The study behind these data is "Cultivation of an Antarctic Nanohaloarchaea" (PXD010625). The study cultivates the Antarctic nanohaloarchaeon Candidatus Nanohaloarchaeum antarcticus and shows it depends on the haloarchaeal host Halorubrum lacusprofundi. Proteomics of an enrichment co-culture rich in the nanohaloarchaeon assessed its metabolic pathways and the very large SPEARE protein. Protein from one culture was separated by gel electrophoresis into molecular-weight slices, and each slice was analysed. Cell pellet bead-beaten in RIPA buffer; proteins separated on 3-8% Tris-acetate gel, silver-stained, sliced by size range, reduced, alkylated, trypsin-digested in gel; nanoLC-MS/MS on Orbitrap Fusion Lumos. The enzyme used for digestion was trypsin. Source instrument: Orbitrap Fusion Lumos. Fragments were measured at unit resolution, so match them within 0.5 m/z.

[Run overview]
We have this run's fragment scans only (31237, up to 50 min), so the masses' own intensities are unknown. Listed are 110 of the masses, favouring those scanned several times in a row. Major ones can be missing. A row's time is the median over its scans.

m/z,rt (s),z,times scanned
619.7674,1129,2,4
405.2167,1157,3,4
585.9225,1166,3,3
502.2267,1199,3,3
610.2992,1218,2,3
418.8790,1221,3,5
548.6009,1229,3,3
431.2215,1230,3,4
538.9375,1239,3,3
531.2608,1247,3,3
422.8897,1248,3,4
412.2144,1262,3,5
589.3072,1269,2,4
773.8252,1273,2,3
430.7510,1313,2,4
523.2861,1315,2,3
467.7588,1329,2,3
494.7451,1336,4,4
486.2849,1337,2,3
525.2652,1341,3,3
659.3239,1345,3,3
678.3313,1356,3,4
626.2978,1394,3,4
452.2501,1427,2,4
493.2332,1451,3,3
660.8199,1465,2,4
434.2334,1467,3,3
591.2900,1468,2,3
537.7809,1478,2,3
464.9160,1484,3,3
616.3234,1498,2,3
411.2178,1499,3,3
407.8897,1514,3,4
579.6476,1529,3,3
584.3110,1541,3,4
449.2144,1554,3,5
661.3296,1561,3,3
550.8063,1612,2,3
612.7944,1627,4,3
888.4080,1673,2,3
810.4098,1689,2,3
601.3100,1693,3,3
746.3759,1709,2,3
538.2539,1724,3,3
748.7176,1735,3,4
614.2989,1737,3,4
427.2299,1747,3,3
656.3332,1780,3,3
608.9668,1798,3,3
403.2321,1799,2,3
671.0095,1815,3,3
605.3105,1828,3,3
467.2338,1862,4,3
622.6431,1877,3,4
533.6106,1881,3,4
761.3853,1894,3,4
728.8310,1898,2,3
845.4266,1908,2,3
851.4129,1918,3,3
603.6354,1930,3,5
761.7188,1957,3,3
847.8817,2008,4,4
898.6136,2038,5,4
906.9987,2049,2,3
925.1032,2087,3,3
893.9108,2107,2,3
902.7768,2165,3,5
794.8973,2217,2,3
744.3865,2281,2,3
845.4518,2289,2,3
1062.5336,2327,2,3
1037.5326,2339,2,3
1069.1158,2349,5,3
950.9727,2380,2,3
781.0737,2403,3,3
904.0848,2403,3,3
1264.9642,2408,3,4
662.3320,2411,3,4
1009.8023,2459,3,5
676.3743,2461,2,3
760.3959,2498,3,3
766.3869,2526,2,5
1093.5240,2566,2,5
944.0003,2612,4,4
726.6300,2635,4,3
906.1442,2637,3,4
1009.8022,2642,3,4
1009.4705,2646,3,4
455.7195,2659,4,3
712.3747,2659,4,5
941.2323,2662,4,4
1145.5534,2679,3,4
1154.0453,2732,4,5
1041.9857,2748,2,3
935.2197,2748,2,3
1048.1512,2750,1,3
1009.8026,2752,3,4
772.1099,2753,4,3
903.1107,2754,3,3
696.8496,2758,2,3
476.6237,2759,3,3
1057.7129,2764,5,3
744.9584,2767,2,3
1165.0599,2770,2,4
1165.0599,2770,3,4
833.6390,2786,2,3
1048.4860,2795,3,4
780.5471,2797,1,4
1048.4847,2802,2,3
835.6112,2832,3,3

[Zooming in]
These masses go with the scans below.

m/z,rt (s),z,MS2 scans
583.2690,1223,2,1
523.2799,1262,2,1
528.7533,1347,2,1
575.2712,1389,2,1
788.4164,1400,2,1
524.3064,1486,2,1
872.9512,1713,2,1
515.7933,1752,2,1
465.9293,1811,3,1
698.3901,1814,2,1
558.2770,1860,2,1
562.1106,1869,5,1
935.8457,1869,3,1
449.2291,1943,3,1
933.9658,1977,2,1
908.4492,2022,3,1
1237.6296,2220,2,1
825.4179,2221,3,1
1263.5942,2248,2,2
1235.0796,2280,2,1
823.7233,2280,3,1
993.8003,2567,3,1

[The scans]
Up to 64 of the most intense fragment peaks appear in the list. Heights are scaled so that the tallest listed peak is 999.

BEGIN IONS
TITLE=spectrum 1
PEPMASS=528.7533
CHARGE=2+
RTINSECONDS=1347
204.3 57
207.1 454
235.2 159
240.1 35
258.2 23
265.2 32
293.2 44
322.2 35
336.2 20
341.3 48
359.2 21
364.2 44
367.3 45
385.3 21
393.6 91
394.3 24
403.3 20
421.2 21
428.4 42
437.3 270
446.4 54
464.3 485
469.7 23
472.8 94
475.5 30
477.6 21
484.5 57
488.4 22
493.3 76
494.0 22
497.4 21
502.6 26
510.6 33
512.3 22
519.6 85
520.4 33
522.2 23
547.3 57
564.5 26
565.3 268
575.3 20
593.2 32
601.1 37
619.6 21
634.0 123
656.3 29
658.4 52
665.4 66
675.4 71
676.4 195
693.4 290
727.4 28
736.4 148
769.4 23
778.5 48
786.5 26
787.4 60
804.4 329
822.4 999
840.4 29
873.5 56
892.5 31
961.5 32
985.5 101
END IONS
Putative IDs:
1. AYEQTPYGK, 99%
Ions assigned:
204.3,y2
207.1,a2
235.2,b2
336.2,a3
364.2,b3
367.3,y3
464.3,y4
519.6,parent-H2O^2
547.3,y5-H2O
565.3,y5
575.3,b5-H2O
593.2,b5
675.4,y6-H2O
676.4,y6-NH3
693.4,y6
804.4,y7-H2O
822.4,y7
892.5,b8-H2O
985.5,y8

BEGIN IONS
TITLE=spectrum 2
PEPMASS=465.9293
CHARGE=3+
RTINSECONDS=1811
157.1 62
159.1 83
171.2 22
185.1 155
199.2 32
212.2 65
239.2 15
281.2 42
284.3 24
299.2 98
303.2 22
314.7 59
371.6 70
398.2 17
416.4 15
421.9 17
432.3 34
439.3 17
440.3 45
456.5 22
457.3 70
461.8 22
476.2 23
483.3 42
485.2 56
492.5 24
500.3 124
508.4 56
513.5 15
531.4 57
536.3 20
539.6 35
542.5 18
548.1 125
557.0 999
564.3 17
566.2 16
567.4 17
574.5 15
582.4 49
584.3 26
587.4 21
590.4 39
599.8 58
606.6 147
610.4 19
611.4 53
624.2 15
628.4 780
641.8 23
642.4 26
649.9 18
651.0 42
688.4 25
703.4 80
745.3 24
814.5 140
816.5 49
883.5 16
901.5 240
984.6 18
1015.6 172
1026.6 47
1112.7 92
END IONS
Putative IDs:
1. LAVPNSWPVERK, 99%
Ions assigned:
157.1,a2
159.1,imm(W)
185.1,b2
284.3,b3
303.2,y2
314.7,y5^2
432.3,y3
508.4,y8^2
531.4,y4
557.0,y9^2
582.4,b6
606.6,y10^2
611.4,y5-NH3
628.4,y5
641.8,y11^2
814.5,y6
901.5,y7
1015.6,y8
1112.7,y9

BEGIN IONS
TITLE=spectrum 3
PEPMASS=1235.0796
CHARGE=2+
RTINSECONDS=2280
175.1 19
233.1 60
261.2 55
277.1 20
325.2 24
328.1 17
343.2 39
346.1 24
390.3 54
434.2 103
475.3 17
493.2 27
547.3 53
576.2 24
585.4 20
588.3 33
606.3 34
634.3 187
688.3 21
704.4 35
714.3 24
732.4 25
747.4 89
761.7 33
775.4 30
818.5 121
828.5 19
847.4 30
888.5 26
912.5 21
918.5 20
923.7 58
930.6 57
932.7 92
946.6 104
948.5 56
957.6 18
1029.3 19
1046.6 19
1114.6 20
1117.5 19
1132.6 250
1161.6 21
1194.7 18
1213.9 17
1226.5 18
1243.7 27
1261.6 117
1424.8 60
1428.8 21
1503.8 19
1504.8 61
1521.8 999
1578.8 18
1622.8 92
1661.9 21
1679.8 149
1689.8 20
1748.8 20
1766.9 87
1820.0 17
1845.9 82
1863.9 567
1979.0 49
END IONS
Putative IDs:
1. LFETDPSGTPYEWQALSIGSDR, 99%
Ions assigned:
175.1,y1
233.1,a2
261.2,b2
390.3,b3
434.2,y4
547.3,y5
588.3,b5-H2O
606.3,b5
634.3,y6
747.4,y7
761.7,y13^2
818.5,y8
847.4,b8
923.7,y17-H2O^2
930.6,b9-H2O
932.7,y17^2
946.6,y9
948.5,b9
1114.6,y10-H2O
1132.6,y10
1243.7,y11-H2O
1261.6,y11
1424.8,y12
1503.8,y13-H2O
1504.8,y13-NH3
1521.8,y13
1622.8,y14
1661.9,y15-H2O
1679.8,y15
1748.8,y16-H2O
1766.9,y16
1845.9,y17-H2O
1863.9,y17
1979.0,y18

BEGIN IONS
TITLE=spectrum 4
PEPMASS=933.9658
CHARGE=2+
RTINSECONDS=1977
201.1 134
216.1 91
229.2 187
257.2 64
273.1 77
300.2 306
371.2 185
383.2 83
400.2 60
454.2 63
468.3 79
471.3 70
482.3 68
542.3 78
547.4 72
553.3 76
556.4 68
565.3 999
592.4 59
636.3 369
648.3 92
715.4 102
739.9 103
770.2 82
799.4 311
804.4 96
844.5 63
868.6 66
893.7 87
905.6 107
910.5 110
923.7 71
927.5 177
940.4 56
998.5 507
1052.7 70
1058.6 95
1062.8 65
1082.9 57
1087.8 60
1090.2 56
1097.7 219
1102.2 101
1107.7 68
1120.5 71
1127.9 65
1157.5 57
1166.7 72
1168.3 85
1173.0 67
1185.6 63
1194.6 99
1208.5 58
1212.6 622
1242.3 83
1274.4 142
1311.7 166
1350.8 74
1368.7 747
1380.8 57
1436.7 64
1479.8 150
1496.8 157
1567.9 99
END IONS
Putative IDs:
1. DLAAQGVDVAQYAPYGTK, 99%
Ions assigned:
201.1,a2
229.2,b2
300.2,b3
371.2,b4
468.3,y4
471.3,a5
482.3,b5-NH3
547.4,y5-H2O
556.4,b6
565.3,y5
636.3,y6
739.9,y14-H2O^2
799.4,y7
910.5,y8-NH3
927.5,y8
940.4,b10
998.5,y9
1097.7,y10
1194.6,y11-H2O
1212.6,y11
1311.7,y12
1350.8,y13-H2O
1368.7,y13
1479.8,y14-NH3
1496.8,y14
1567.9,y15

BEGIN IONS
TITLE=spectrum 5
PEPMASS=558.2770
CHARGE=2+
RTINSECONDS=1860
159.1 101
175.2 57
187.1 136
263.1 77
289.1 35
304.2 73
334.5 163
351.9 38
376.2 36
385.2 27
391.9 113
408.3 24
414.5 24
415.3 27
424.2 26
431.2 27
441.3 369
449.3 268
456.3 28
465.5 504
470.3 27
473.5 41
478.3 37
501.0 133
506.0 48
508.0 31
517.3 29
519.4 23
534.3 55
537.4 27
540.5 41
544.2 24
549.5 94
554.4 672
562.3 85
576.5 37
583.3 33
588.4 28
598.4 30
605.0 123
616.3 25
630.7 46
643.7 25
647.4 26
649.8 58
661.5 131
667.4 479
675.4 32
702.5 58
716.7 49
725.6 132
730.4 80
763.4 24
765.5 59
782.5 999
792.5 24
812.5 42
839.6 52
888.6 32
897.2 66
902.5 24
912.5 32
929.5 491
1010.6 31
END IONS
Putative IDs:
1. DAFDIIHER, 99%
Ions assigned:
159.1,a2
175.2,y1
187.1,b2
304.2,y2
334.5,y5^2
391.9,y6^2
424.2,y3-NH3
431.2,b4-H2O
441.3,y3
449.3,b4
465.5,y7^2
501.0,y8^2
534.3,a5
537.4,y4-NH3
544.2,b5-H2O
549.5,parent-H2O^2
554.4,y4
562.3,b5
647.4,a6
667.4,y5
675.4,b6
765.5,y6-NH3
782.5,y6
812.5,b7
912.5,y7-NH3
929.5,y7

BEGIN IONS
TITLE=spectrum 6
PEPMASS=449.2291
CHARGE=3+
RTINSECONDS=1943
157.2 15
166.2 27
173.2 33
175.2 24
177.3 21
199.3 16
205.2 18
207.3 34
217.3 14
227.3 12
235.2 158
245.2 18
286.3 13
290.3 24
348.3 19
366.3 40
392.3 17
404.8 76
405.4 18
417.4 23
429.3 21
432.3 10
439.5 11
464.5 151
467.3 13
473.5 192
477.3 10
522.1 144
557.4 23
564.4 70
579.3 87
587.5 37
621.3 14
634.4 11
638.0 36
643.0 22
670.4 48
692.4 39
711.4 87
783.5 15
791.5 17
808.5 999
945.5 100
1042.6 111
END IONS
Putative IDs:
1. ATMPHPFFIER, 99%
Ions assigned:
173.2,b2
175.2,y1
404.8,y6^2
417.4,y3
464.5,y7-H2O^2
473.5,y7^2
522.1,y8^2 or b9^2
564.4,y4
587.5,y9^2
638.0,y10^2
711.4,y5
808.5,y6
945.5,y7
1042.6,y8 or b9

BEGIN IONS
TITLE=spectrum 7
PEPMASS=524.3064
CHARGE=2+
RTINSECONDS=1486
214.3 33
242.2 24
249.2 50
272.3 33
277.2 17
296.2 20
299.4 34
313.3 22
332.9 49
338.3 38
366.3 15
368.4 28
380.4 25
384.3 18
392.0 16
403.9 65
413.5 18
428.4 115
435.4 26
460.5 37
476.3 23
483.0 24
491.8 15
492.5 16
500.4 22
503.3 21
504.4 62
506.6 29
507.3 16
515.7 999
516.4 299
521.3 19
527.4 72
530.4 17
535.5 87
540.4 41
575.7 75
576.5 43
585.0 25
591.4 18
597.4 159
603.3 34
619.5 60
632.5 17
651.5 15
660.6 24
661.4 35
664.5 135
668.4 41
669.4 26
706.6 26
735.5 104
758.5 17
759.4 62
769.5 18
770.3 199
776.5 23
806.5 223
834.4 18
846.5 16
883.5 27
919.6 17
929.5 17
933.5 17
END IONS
Putative IDs:
1. QLAAHVGVPR, 99%
Ions assigned:
214.3,a2
242.2,b2
272.3,y2
296.2,b3-NH3
313.3,b3
332.9,y6^2
428.4,y4
503.3,b5-H2O
504.4,b5-NH3
515.7,parent-H2O^2
521.3,b5
527.4,y5
603.3,b6-NH3
664.5,y6
735.5,y7
759.4,b8-NH3
776.5,b8
806.5,y8

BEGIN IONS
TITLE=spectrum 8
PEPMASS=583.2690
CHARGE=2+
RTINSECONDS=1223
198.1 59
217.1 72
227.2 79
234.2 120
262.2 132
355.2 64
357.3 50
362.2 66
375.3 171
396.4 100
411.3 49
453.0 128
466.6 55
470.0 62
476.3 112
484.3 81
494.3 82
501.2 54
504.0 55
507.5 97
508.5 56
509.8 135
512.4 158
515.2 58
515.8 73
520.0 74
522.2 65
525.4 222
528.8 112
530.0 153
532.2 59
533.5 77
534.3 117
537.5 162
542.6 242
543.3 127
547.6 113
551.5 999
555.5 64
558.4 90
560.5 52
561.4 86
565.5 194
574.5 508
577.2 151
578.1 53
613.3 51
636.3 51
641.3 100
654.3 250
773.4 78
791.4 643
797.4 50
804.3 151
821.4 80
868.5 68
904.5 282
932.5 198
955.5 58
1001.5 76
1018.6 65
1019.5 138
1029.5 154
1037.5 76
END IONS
Putative IDs:
1. M[Oxidation]NLHEYQSK, 99%
Ions assigned:
217.1,y2-NH3
234.2,y2 or a2
262.2,b2
357.3,b3-H2O
362.2,y3
375.3,b3
396.4,y6^2
453.0,y7^2
484.3,a4
494.3,b4-H2O
509.8,y8^2
512.4,b4
525.4,y4
574.5,parent-H2O^2
636.3,y5-H2O
641.3,b5
654.3,y5
773.4,y6-H2O
791.4,y6
804.3,b6
904.5,y7
932.5,b7
1018.6,y8
1019.5,b8

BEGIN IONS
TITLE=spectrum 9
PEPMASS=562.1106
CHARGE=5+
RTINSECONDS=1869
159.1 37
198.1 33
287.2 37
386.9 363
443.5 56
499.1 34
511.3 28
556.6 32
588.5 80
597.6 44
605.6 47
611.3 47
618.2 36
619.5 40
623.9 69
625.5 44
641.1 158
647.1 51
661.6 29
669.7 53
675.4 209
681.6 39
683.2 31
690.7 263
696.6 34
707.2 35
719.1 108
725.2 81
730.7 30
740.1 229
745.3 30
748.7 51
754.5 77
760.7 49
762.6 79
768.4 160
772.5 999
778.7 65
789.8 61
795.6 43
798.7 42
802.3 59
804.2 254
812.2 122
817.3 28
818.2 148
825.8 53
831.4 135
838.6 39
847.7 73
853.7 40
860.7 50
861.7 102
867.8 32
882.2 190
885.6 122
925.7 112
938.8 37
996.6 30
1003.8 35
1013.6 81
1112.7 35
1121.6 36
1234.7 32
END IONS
Putative IDs:
1. ASGVSATLLTHDRDVAVVQLPSGEVKR as its M+1 isotope, 99%
Ions assigned:
159.1,b2
198.1,b3-H2O
287.2,a4
386.9,y7^2
588.5,y5
641.1,b19^3
675.4,y6
740.1,y14-H2O^2 or b22^3
754.5,y7-H2O
762.6,b15^2
772.5,y7
818.2,y15-H2O^2
831.4,y23^3
847.7,b17^2
885.6,y8
996.6,y9-NH3
1003.8,y18^2
1013.6,y9
1112.7,y10

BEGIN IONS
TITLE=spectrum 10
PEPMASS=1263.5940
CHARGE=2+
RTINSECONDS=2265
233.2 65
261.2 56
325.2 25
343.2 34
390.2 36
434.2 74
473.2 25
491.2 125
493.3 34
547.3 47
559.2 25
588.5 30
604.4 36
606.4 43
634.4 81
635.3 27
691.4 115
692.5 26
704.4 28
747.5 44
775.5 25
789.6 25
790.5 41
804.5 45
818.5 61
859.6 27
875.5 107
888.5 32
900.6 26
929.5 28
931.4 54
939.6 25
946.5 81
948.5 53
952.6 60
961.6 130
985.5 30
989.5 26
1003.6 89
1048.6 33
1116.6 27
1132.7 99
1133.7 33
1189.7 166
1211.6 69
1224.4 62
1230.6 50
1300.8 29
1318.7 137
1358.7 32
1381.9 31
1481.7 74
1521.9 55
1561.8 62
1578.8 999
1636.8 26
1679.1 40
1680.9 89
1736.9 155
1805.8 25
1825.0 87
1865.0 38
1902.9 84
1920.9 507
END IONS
Putative IDs:
1. LFETDPSGTPYE[Carbamidomethyl]WQALSIGSDR, 40%
2. LFETDPSGTPYEWQALSIGSD[Carbamidomethyl]R, 25%
Positional isomers that this scan does not fully resolve.
Ions assigned (best match):
233.2,a2
261.2,b2
390.2,b3
434.2,y4
473.2,b4-H2O
491.2,b4
547.3,y5
606.4,b5
634.4,y6
635.3,y6 isotope
747.5,y7
818.5,y8
929.5,y9-NH3
931.4,b9-NH3
946.5,y9
948.5,b9
1132.7,y10
1318.7,y11
1481.7,y12
1561.8,y13-NH3
1578.8,y13
1736.9,y15
1805.8,y16-H2O
1902.9,y17-H2O
1920.9,y17

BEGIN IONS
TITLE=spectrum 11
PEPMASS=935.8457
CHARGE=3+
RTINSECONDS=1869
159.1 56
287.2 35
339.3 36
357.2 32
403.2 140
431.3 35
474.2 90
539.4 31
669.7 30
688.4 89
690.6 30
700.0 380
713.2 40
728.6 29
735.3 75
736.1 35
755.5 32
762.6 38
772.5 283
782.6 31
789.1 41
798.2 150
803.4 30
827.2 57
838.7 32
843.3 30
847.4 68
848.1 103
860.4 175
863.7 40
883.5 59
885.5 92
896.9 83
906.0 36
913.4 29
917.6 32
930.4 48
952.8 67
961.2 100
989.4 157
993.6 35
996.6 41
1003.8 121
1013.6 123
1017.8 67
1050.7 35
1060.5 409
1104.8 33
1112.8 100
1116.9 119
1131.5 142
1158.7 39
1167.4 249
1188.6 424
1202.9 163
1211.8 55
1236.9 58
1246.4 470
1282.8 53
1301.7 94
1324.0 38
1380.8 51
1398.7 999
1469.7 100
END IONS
Putative IDs:
1. ASGVSATLLTHDRDVAVVQLPSGEVKR, 99%
Ions assigned:
159.1,b2
287.2,a4
713.2,b14^2
755.5,y7-NH3
762.6,b15^2
772.5,y7
782.6,b9-H2O
789.1,b16-H2O^2
798.2,b16^2
827.2,y15^2
847.4,b17^2
885.5,y8
896.9,b18^2
961.2,b19^2
996.6,y9-NH3
1003.8,y18^2
1013.6,y9
1017.8,b20^2
1060.5,y19^2
1112.8,y10
1116.9,y20^2
1167.4,y21^2
1202.9,y22^2 or b24^2
1211.8,y11
1246.4,y23^2
1282.8,y12

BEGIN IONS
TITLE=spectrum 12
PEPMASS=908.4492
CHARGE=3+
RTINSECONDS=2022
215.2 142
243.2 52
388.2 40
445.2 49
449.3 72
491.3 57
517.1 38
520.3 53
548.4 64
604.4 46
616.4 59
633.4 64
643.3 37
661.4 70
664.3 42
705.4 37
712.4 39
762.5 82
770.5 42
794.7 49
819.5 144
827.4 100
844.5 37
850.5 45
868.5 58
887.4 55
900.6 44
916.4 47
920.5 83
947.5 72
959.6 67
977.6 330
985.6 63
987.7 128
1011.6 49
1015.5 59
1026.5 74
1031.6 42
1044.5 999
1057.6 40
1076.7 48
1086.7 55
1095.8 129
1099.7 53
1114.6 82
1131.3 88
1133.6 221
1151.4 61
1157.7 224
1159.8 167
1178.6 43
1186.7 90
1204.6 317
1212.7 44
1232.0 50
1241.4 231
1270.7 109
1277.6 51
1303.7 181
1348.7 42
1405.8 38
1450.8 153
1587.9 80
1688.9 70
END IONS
Putative IDs:
1. EIYGATDGEVTHFVAGVGTGGTITGTGR, 99%
Ions assigned:
215.2,a2
243.2,b2
388.2,b3-H2O
445.2,b4-H2O
491.3,y5
604.4,y6
705.4,y7
762.5,y8
794.7,y17^2
819.5,y9
920.5,y10
977.6,y11
987.7,y21^2
1076.7,y12
1086.7,y23-H2O^2
1095.8,y23^2
1131.3,y24^2
1133.6,y13
1159.8,y25^2
1186.7,y14-H2O
1204.6,y14
1241.4,y26^2
1303.7,y15
1450.8,y16
1587.9,y17
1688.9,y18

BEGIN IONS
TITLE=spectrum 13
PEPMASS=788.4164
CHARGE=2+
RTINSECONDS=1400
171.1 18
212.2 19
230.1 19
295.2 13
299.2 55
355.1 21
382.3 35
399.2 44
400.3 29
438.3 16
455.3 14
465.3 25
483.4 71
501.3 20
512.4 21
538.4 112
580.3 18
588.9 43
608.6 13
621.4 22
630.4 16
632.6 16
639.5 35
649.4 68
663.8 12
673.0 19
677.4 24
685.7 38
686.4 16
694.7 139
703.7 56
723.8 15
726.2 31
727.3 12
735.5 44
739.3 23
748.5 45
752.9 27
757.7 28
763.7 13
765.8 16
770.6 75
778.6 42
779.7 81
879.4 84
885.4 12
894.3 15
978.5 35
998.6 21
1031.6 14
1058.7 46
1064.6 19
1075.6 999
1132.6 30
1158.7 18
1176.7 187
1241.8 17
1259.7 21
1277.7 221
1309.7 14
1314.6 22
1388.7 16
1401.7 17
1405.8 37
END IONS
Putative IDs:
1. AVQTTPVTEHLHSR, 99%
Ions assigned:
299.2,b3
399.2,y3
483.4,b5-H2O
501.3,b5
512.4,y4
538.4,y9^2
588.9,y10^2
639.5,y11^2
649.4,y5
694.7,y12-H2O^2
752.9,y13^2
778.6,y6
779.7,parent-H2O^2
879.4,y7
978.5,y8
1058.7,y9-NH3
1064.6,b10
1075.6,y9
1176.7,y10
1259.7,y11-H2O
1277.7,y11
1314.6,b12
1401.7,b13
1405.8,y12

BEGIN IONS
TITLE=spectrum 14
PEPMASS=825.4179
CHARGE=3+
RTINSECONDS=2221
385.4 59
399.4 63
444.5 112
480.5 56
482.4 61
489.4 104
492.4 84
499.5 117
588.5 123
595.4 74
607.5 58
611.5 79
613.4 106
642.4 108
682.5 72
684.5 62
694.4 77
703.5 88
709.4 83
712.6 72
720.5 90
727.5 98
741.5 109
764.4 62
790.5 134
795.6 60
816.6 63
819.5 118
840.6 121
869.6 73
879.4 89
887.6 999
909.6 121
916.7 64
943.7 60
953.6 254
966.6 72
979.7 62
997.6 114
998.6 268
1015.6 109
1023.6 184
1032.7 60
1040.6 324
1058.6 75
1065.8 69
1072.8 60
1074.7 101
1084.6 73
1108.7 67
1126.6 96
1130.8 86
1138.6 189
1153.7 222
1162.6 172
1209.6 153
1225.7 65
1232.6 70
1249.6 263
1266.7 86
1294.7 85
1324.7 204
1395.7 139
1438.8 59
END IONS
Putative IDs:
1. VETGILNIGDNVSFQPSDVGGEVK, 99%
Ions assigned:
444.5,y9^2
482.4,b5-H2O
489.4,y5
588.5,y6
595.4,b6-H2O
613.4,b6
703.5,y7
709.4,b7-H2O
727.5,b7
790.5,y8
819.5,parent-H2O^3
840.6,b8
887.6,y9
997.6,y10-H2O
998.6,y10-NH3
1015.6,y10
1108.7,b11-H2O
1126.6,b11
1162.6,y11
1225.7,b12
1232.6,y12-NH3
1249.6,y12

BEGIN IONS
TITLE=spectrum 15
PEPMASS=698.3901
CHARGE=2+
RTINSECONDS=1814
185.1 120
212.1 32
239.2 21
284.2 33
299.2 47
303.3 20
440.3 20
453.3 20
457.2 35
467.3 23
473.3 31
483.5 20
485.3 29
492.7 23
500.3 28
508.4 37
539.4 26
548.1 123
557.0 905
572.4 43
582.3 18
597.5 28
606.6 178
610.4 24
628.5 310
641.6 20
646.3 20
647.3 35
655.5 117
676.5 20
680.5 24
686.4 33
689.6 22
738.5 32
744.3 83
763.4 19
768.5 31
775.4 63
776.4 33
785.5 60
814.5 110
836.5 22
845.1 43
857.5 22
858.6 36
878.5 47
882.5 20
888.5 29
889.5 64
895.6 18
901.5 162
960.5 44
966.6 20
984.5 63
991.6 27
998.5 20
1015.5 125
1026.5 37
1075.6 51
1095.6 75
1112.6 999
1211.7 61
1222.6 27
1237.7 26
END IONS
Same neutral mass as scan 2, at another charge and at about the same time. The peaks in common include scan 2's y5, y6, y7, y8, y8^2, y9, y9^2 and y10^2.
Putative IDs:
1. LAVPNSWPVERK, 99%
Ions assigned:
185.1,b2
284.2,b3
303.3,y2
467.3,a5
508.4,y8^2
548.1,y9-H2O^2
557.0,y9^2
582.3,b6
606.6,y10^2
610.4,y5-H2O
628.5,y5
768.5,b7
814.5,y6
901.5,y7
998.5,y8-NH3
1015.5,y8
1075.6,b10-H2O
1095.6,y9-NH3
1112.6,y9
1211.7,y10

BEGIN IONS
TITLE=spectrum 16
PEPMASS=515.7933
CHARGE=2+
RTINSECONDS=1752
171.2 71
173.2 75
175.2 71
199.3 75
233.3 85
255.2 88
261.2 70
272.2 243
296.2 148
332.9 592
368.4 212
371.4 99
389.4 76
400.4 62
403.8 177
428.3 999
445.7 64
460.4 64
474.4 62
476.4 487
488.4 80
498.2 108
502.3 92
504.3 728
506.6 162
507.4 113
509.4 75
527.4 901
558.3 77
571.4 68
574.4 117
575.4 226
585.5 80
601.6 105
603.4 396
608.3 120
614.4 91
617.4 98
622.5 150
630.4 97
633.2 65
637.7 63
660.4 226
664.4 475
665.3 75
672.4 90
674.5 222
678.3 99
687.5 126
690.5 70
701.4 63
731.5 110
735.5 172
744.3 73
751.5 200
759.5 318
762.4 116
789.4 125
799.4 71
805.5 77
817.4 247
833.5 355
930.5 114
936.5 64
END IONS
Against scan 7, the neutral mass is about 17.03 Da lighter. Recurring here: scan 7's y2, y4, y5, y6, y6^2 and y7. Moved by the same mass: scan 7's b3 to 296.2, b5 to 504.3, b8 to 759.5.
Putative IDs:
1. [Gln->pyro-Glu]-QLAAHVGVPR, 99%
Ions assigned:
175.2,y1
255.2,y2-NH3
272.2,y2
296.2,b3
332.9,y6^2
368.4,y7^2
371.4,y3
403.8,y8^2
428.3,y4
460.4,y9^2
504.3,b5
509.4,y5-H2O
527.4,y5
575.4,a6
585.5,b6-H2O
603.4,b6
660.4,b7
664.4,y6
665.3,y6 isotope
731.5,a8
735.5,y7
759.5,b8

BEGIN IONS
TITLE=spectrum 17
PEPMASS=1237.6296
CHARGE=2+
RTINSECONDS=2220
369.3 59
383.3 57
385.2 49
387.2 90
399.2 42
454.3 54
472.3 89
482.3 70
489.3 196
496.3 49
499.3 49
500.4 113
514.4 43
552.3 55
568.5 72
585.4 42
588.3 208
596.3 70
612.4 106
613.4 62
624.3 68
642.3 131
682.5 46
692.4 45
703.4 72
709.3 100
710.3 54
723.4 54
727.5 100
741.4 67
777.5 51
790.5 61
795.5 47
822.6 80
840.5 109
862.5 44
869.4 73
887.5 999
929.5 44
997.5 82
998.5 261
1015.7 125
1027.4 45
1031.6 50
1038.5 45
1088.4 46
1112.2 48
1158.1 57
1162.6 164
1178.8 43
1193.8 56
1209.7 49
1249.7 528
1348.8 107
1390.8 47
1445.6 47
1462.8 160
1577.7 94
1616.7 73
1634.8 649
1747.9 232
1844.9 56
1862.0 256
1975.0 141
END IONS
Same neutral mass as scan 14, in a different charge state and at about the same time. Recurring here: that scan's y5, y6, y7, y8, y9, y10, y11 and y12.
Putative IDs:
1. VETGILNIGDNVSFQPSDVGGEVK, 99%
Ions assigned:
369.3,b4-H2O
387.2,b4
472.3,y5-NH3 or a5
482.3,b5-H2O
489.3,y5
500.4,b5
585.4,a6
588.3,y6
613.4,b6
703.4,y7
709.3,b7-H2O
727.5,b7
790.5,y8
822.6,b8-H2O
840.5,b8
887.5,y9
997.5,y10-H2O
998.5,y10-NH3
1015.7,y10
1162.6,y11
1249.7,y12
1348.8,y13
1462.8,y14
1577.7,y15
1616.7,y16-H2O
1634.8,y16
1747.9,y17
1844.9,y18-NH3
1862.0,y18
1975.0,y19

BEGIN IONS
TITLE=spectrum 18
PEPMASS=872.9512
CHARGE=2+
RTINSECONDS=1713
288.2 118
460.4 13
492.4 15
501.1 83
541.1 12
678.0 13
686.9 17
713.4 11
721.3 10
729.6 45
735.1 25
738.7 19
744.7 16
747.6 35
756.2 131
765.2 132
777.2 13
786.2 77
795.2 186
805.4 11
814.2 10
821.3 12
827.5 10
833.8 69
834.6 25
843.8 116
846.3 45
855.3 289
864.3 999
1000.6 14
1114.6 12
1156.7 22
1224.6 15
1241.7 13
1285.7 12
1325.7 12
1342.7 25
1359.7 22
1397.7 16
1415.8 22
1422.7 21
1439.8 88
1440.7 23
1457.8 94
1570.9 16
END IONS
Putative IDs:
1. TDAASLADRVREGDLR, 99%
Ions assigned:
288.2,y2 or b3
501.1,y8^2 or b10^2
756.2,y14-H2O^2
765.2,y14^2
786.2,b15^2
864.3,parent-H2O^2
1156.7,b11
1285.7,b12
1325.7,b13-NH3
1342.7,b13
1439.8,b14-H2O
1457.8,b14 or y13
1570.9,b15

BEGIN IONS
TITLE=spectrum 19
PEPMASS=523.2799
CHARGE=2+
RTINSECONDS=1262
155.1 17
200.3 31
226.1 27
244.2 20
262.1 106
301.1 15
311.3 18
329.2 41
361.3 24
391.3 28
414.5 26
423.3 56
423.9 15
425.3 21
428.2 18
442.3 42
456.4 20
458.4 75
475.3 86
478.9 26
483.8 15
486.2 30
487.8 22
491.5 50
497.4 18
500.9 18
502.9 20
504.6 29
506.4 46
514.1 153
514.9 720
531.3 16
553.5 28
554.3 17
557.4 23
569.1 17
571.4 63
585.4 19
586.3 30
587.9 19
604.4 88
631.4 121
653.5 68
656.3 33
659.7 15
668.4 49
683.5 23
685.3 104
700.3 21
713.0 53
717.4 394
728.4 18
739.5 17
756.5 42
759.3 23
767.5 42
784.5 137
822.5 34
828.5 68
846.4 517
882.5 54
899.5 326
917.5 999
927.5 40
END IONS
Putative IDs:
1. KAELENVDK, 99%
Ions assigned:
200.3,b2
262.1,y2
329.2,b3
361.3,y3
425.3,b4-NH3
442.3,b4
475.3,y4
514.1,parent-H2O^2
571.4,b5
586.3,y5-H2O
604.4,y5
668.4,b6-NH3
685.3,b6
700.3,y6-NH3
717.4,y6
756.5,a7
767.5,b7-NH3
784.5,b7
828.5,y7-H2O
846.4,y7
882.5,b8-NH3
899.5,b8
917.5,y8

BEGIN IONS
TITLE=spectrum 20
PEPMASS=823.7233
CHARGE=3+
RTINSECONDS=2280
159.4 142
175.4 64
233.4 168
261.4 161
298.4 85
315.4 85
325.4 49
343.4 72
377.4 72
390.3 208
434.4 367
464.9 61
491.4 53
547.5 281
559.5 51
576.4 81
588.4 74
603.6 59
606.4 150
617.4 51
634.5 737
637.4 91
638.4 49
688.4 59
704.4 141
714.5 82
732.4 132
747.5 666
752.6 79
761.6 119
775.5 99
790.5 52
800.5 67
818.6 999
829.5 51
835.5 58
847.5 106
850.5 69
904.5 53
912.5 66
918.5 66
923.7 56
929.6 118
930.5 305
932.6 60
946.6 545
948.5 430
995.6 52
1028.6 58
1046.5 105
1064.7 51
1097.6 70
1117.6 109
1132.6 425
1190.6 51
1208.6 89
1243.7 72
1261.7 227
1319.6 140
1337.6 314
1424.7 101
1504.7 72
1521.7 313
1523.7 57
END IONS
The same neutral mass as scan 3, in a different charge state and at about the same time. Shared peaks include scan 3's y8, y9, y10, y11, y12, y13, y13^2 and y17^2.
Putative IDs:
1. LFETDPSGTPYEWQALSIGSDR, 99%
Ions assigned:
159.4,imm(W)
175.4,y1
233.4,a2
261.4,b2
377.4,y3
390.3,b3
434.4,y4
491.4,b4
547.5,y5
588.4,b5-H2O
606.4,b5
617.4,y6-NH3
634.5,y6
747.5,y7
752.6,y13-H2O^2
761.6,y13^2
790.5,b7
800.5,y8-H2O
818.6,y8
829.5,b8-H2O
847.5,b8
918.5,b16^2
923.7,y17-H2O^2
929.6,y9-NH3
930.5,b9-H2O
932.6,y17^2
946.6,y9
948.5,b9
1132.6,y10
1190.6,b11-H2O
1208.6,b11
1243.7,y11-H2O
1261.7,y11
1319.6,b12-H2O
1337.6,b12
1424.7,y12
1504.7,y13-NH3
1521.7,y13
1523.7,b13

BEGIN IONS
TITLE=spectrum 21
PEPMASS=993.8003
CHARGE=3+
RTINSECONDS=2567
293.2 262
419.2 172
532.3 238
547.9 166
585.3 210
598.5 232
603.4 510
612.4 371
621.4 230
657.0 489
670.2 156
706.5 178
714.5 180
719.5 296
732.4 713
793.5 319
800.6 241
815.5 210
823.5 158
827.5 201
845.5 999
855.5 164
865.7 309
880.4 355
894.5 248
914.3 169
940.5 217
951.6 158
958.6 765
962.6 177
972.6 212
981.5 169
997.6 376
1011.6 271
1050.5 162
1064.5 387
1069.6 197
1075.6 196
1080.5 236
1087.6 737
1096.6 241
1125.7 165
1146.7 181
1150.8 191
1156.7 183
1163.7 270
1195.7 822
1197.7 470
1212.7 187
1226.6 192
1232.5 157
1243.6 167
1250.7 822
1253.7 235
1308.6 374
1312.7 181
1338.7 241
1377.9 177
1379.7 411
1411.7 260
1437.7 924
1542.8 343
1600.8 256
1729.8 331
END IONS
Putative IDs:
1. VDFNHPLAGEDLEYEYEILEAIEDR, 99%
Ions assigned:
419.2,y3
532.3,y4
585.3,y5-H2O or a5
598.5,b11^2
603.4,y5
719.5,b13^2
732.4,y6
823.5,b7
827.5,y7-H2O or y13-H2O^2
845.5,y7
865.7,b15^2
894.5,b8
940.5,y8-H2O
951.6,b9
958.6,y8
1011.6,b17^2
1069.6,y9-H2O
1080.5,b10
1087.6,y9
1195.7,b11
1243.6,y21-H2O^2
1250.7,y10
1308.6,b12
1379.7,y11
1437.7,b13
1542.8,y12
1600.8,b14
1729.8,b15

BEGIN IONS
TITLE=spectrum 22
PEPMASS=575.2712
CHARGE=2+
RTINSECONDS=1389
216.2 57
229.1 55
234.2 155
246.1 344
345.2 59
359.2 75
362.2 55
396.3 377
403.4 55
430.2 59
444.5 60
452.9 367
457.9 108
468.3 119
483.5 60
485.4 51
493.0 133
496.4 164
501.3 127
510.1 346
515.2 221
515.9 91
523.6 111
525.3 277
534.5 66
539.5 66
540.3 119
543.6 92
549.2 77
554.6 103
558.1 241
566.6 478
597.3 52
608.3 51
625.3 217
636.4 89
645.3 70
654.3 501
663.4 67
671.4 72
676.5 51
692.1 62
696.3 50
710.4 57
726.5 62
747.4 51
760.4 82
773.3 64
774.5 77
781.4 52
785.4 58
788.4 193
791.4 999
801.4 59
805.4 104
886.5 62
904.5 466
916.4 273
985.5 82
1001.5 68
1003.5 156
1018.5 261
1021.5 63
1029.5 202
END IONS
Relative to scan 8, the neutral mass is about 16.00 Da lighter. Recurring here: scan 8's y4, y5, y6, y6^2, y7, y7^2, y8 and y8^2. Moved by the same mass: that scan's b2 to 246.1, b3 to 359.2, b4 to 496.4, b5 to 625.3, b6 to 788.4.
Putative IDs:
1. MNLHEYQSK, 99%
Ions assigned:
216.2,y2-H2O
229.1,b2-NH3
234.2,y2
246.1,b2
345.2,y3-NH3
359.2,b3
362.2,y3
396.3,y6^2
452.9,y7^2
468.3,a4
496.4,b4
510.1,y8^2
525.3,y4
566.6,parent-H2O^2
597.3,a5
608.3,b5-NH3
625.3,b5
636.4,y5-H2O
654.3,y5
760.4,a6
773.3,y6-H2O
788.4,b6
791.4,y6
886.5,y7-H2O
904.5,y7
916.4,b7
985.5,b8-H2O
1001.5,y8-NH3
1003.5,b8
1018.5,y8

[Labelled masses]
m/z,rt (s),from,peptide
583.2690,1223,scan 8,M[Oxidation]NLHEYQSK
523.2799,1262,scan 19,KAELENVDK
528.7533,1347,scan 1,AYEQTPYGK
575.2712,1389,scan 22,MNLHEYQSK
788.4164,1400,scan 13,AVQTTPVTEHLHSR
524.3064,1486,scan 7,QLAAHVGVPR
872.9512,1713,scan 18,TDAASLADRVREGDLR
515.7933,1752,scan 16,[Gln->pyro-Glu]-QLAAHVGVPR
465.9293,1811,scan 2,LAVPNSWPVERK
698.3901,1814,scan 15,LAVPNSWPVERK
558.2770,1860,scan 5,DAFDIIHER
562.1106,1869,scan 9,ASGVSATLLTHDRDVAVVQLPSGEVKR as its M+1 isotope
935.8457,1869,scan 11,ASGVSATLLTHDRDVAVVQLPSGEVKR
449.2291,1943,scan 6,ATMPHPFFIER
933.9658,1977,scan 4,DLAAQGVDVAQYAPYGTK
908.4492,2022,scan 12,EIYGATDGEVTHFVAGVGTGGTITGTGR
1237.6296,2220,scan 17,VETGILNIGDNVSFQPSDVGGEVK
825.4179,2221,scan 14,VETGILNIGDNVSFQPSDVGGEVK
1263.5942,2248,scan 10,LFETDPSGTPYE[Carbamidomethyl]WQALSIGSDR (only a guess)
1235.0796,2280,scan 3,LFETDPSGTPYEWQALSIGSDR
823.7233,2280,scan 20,LFETDPSGTPYEWQALSIGSDR
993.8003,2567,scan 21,VDFNHPLAGEDLEYEYEILEAIEDR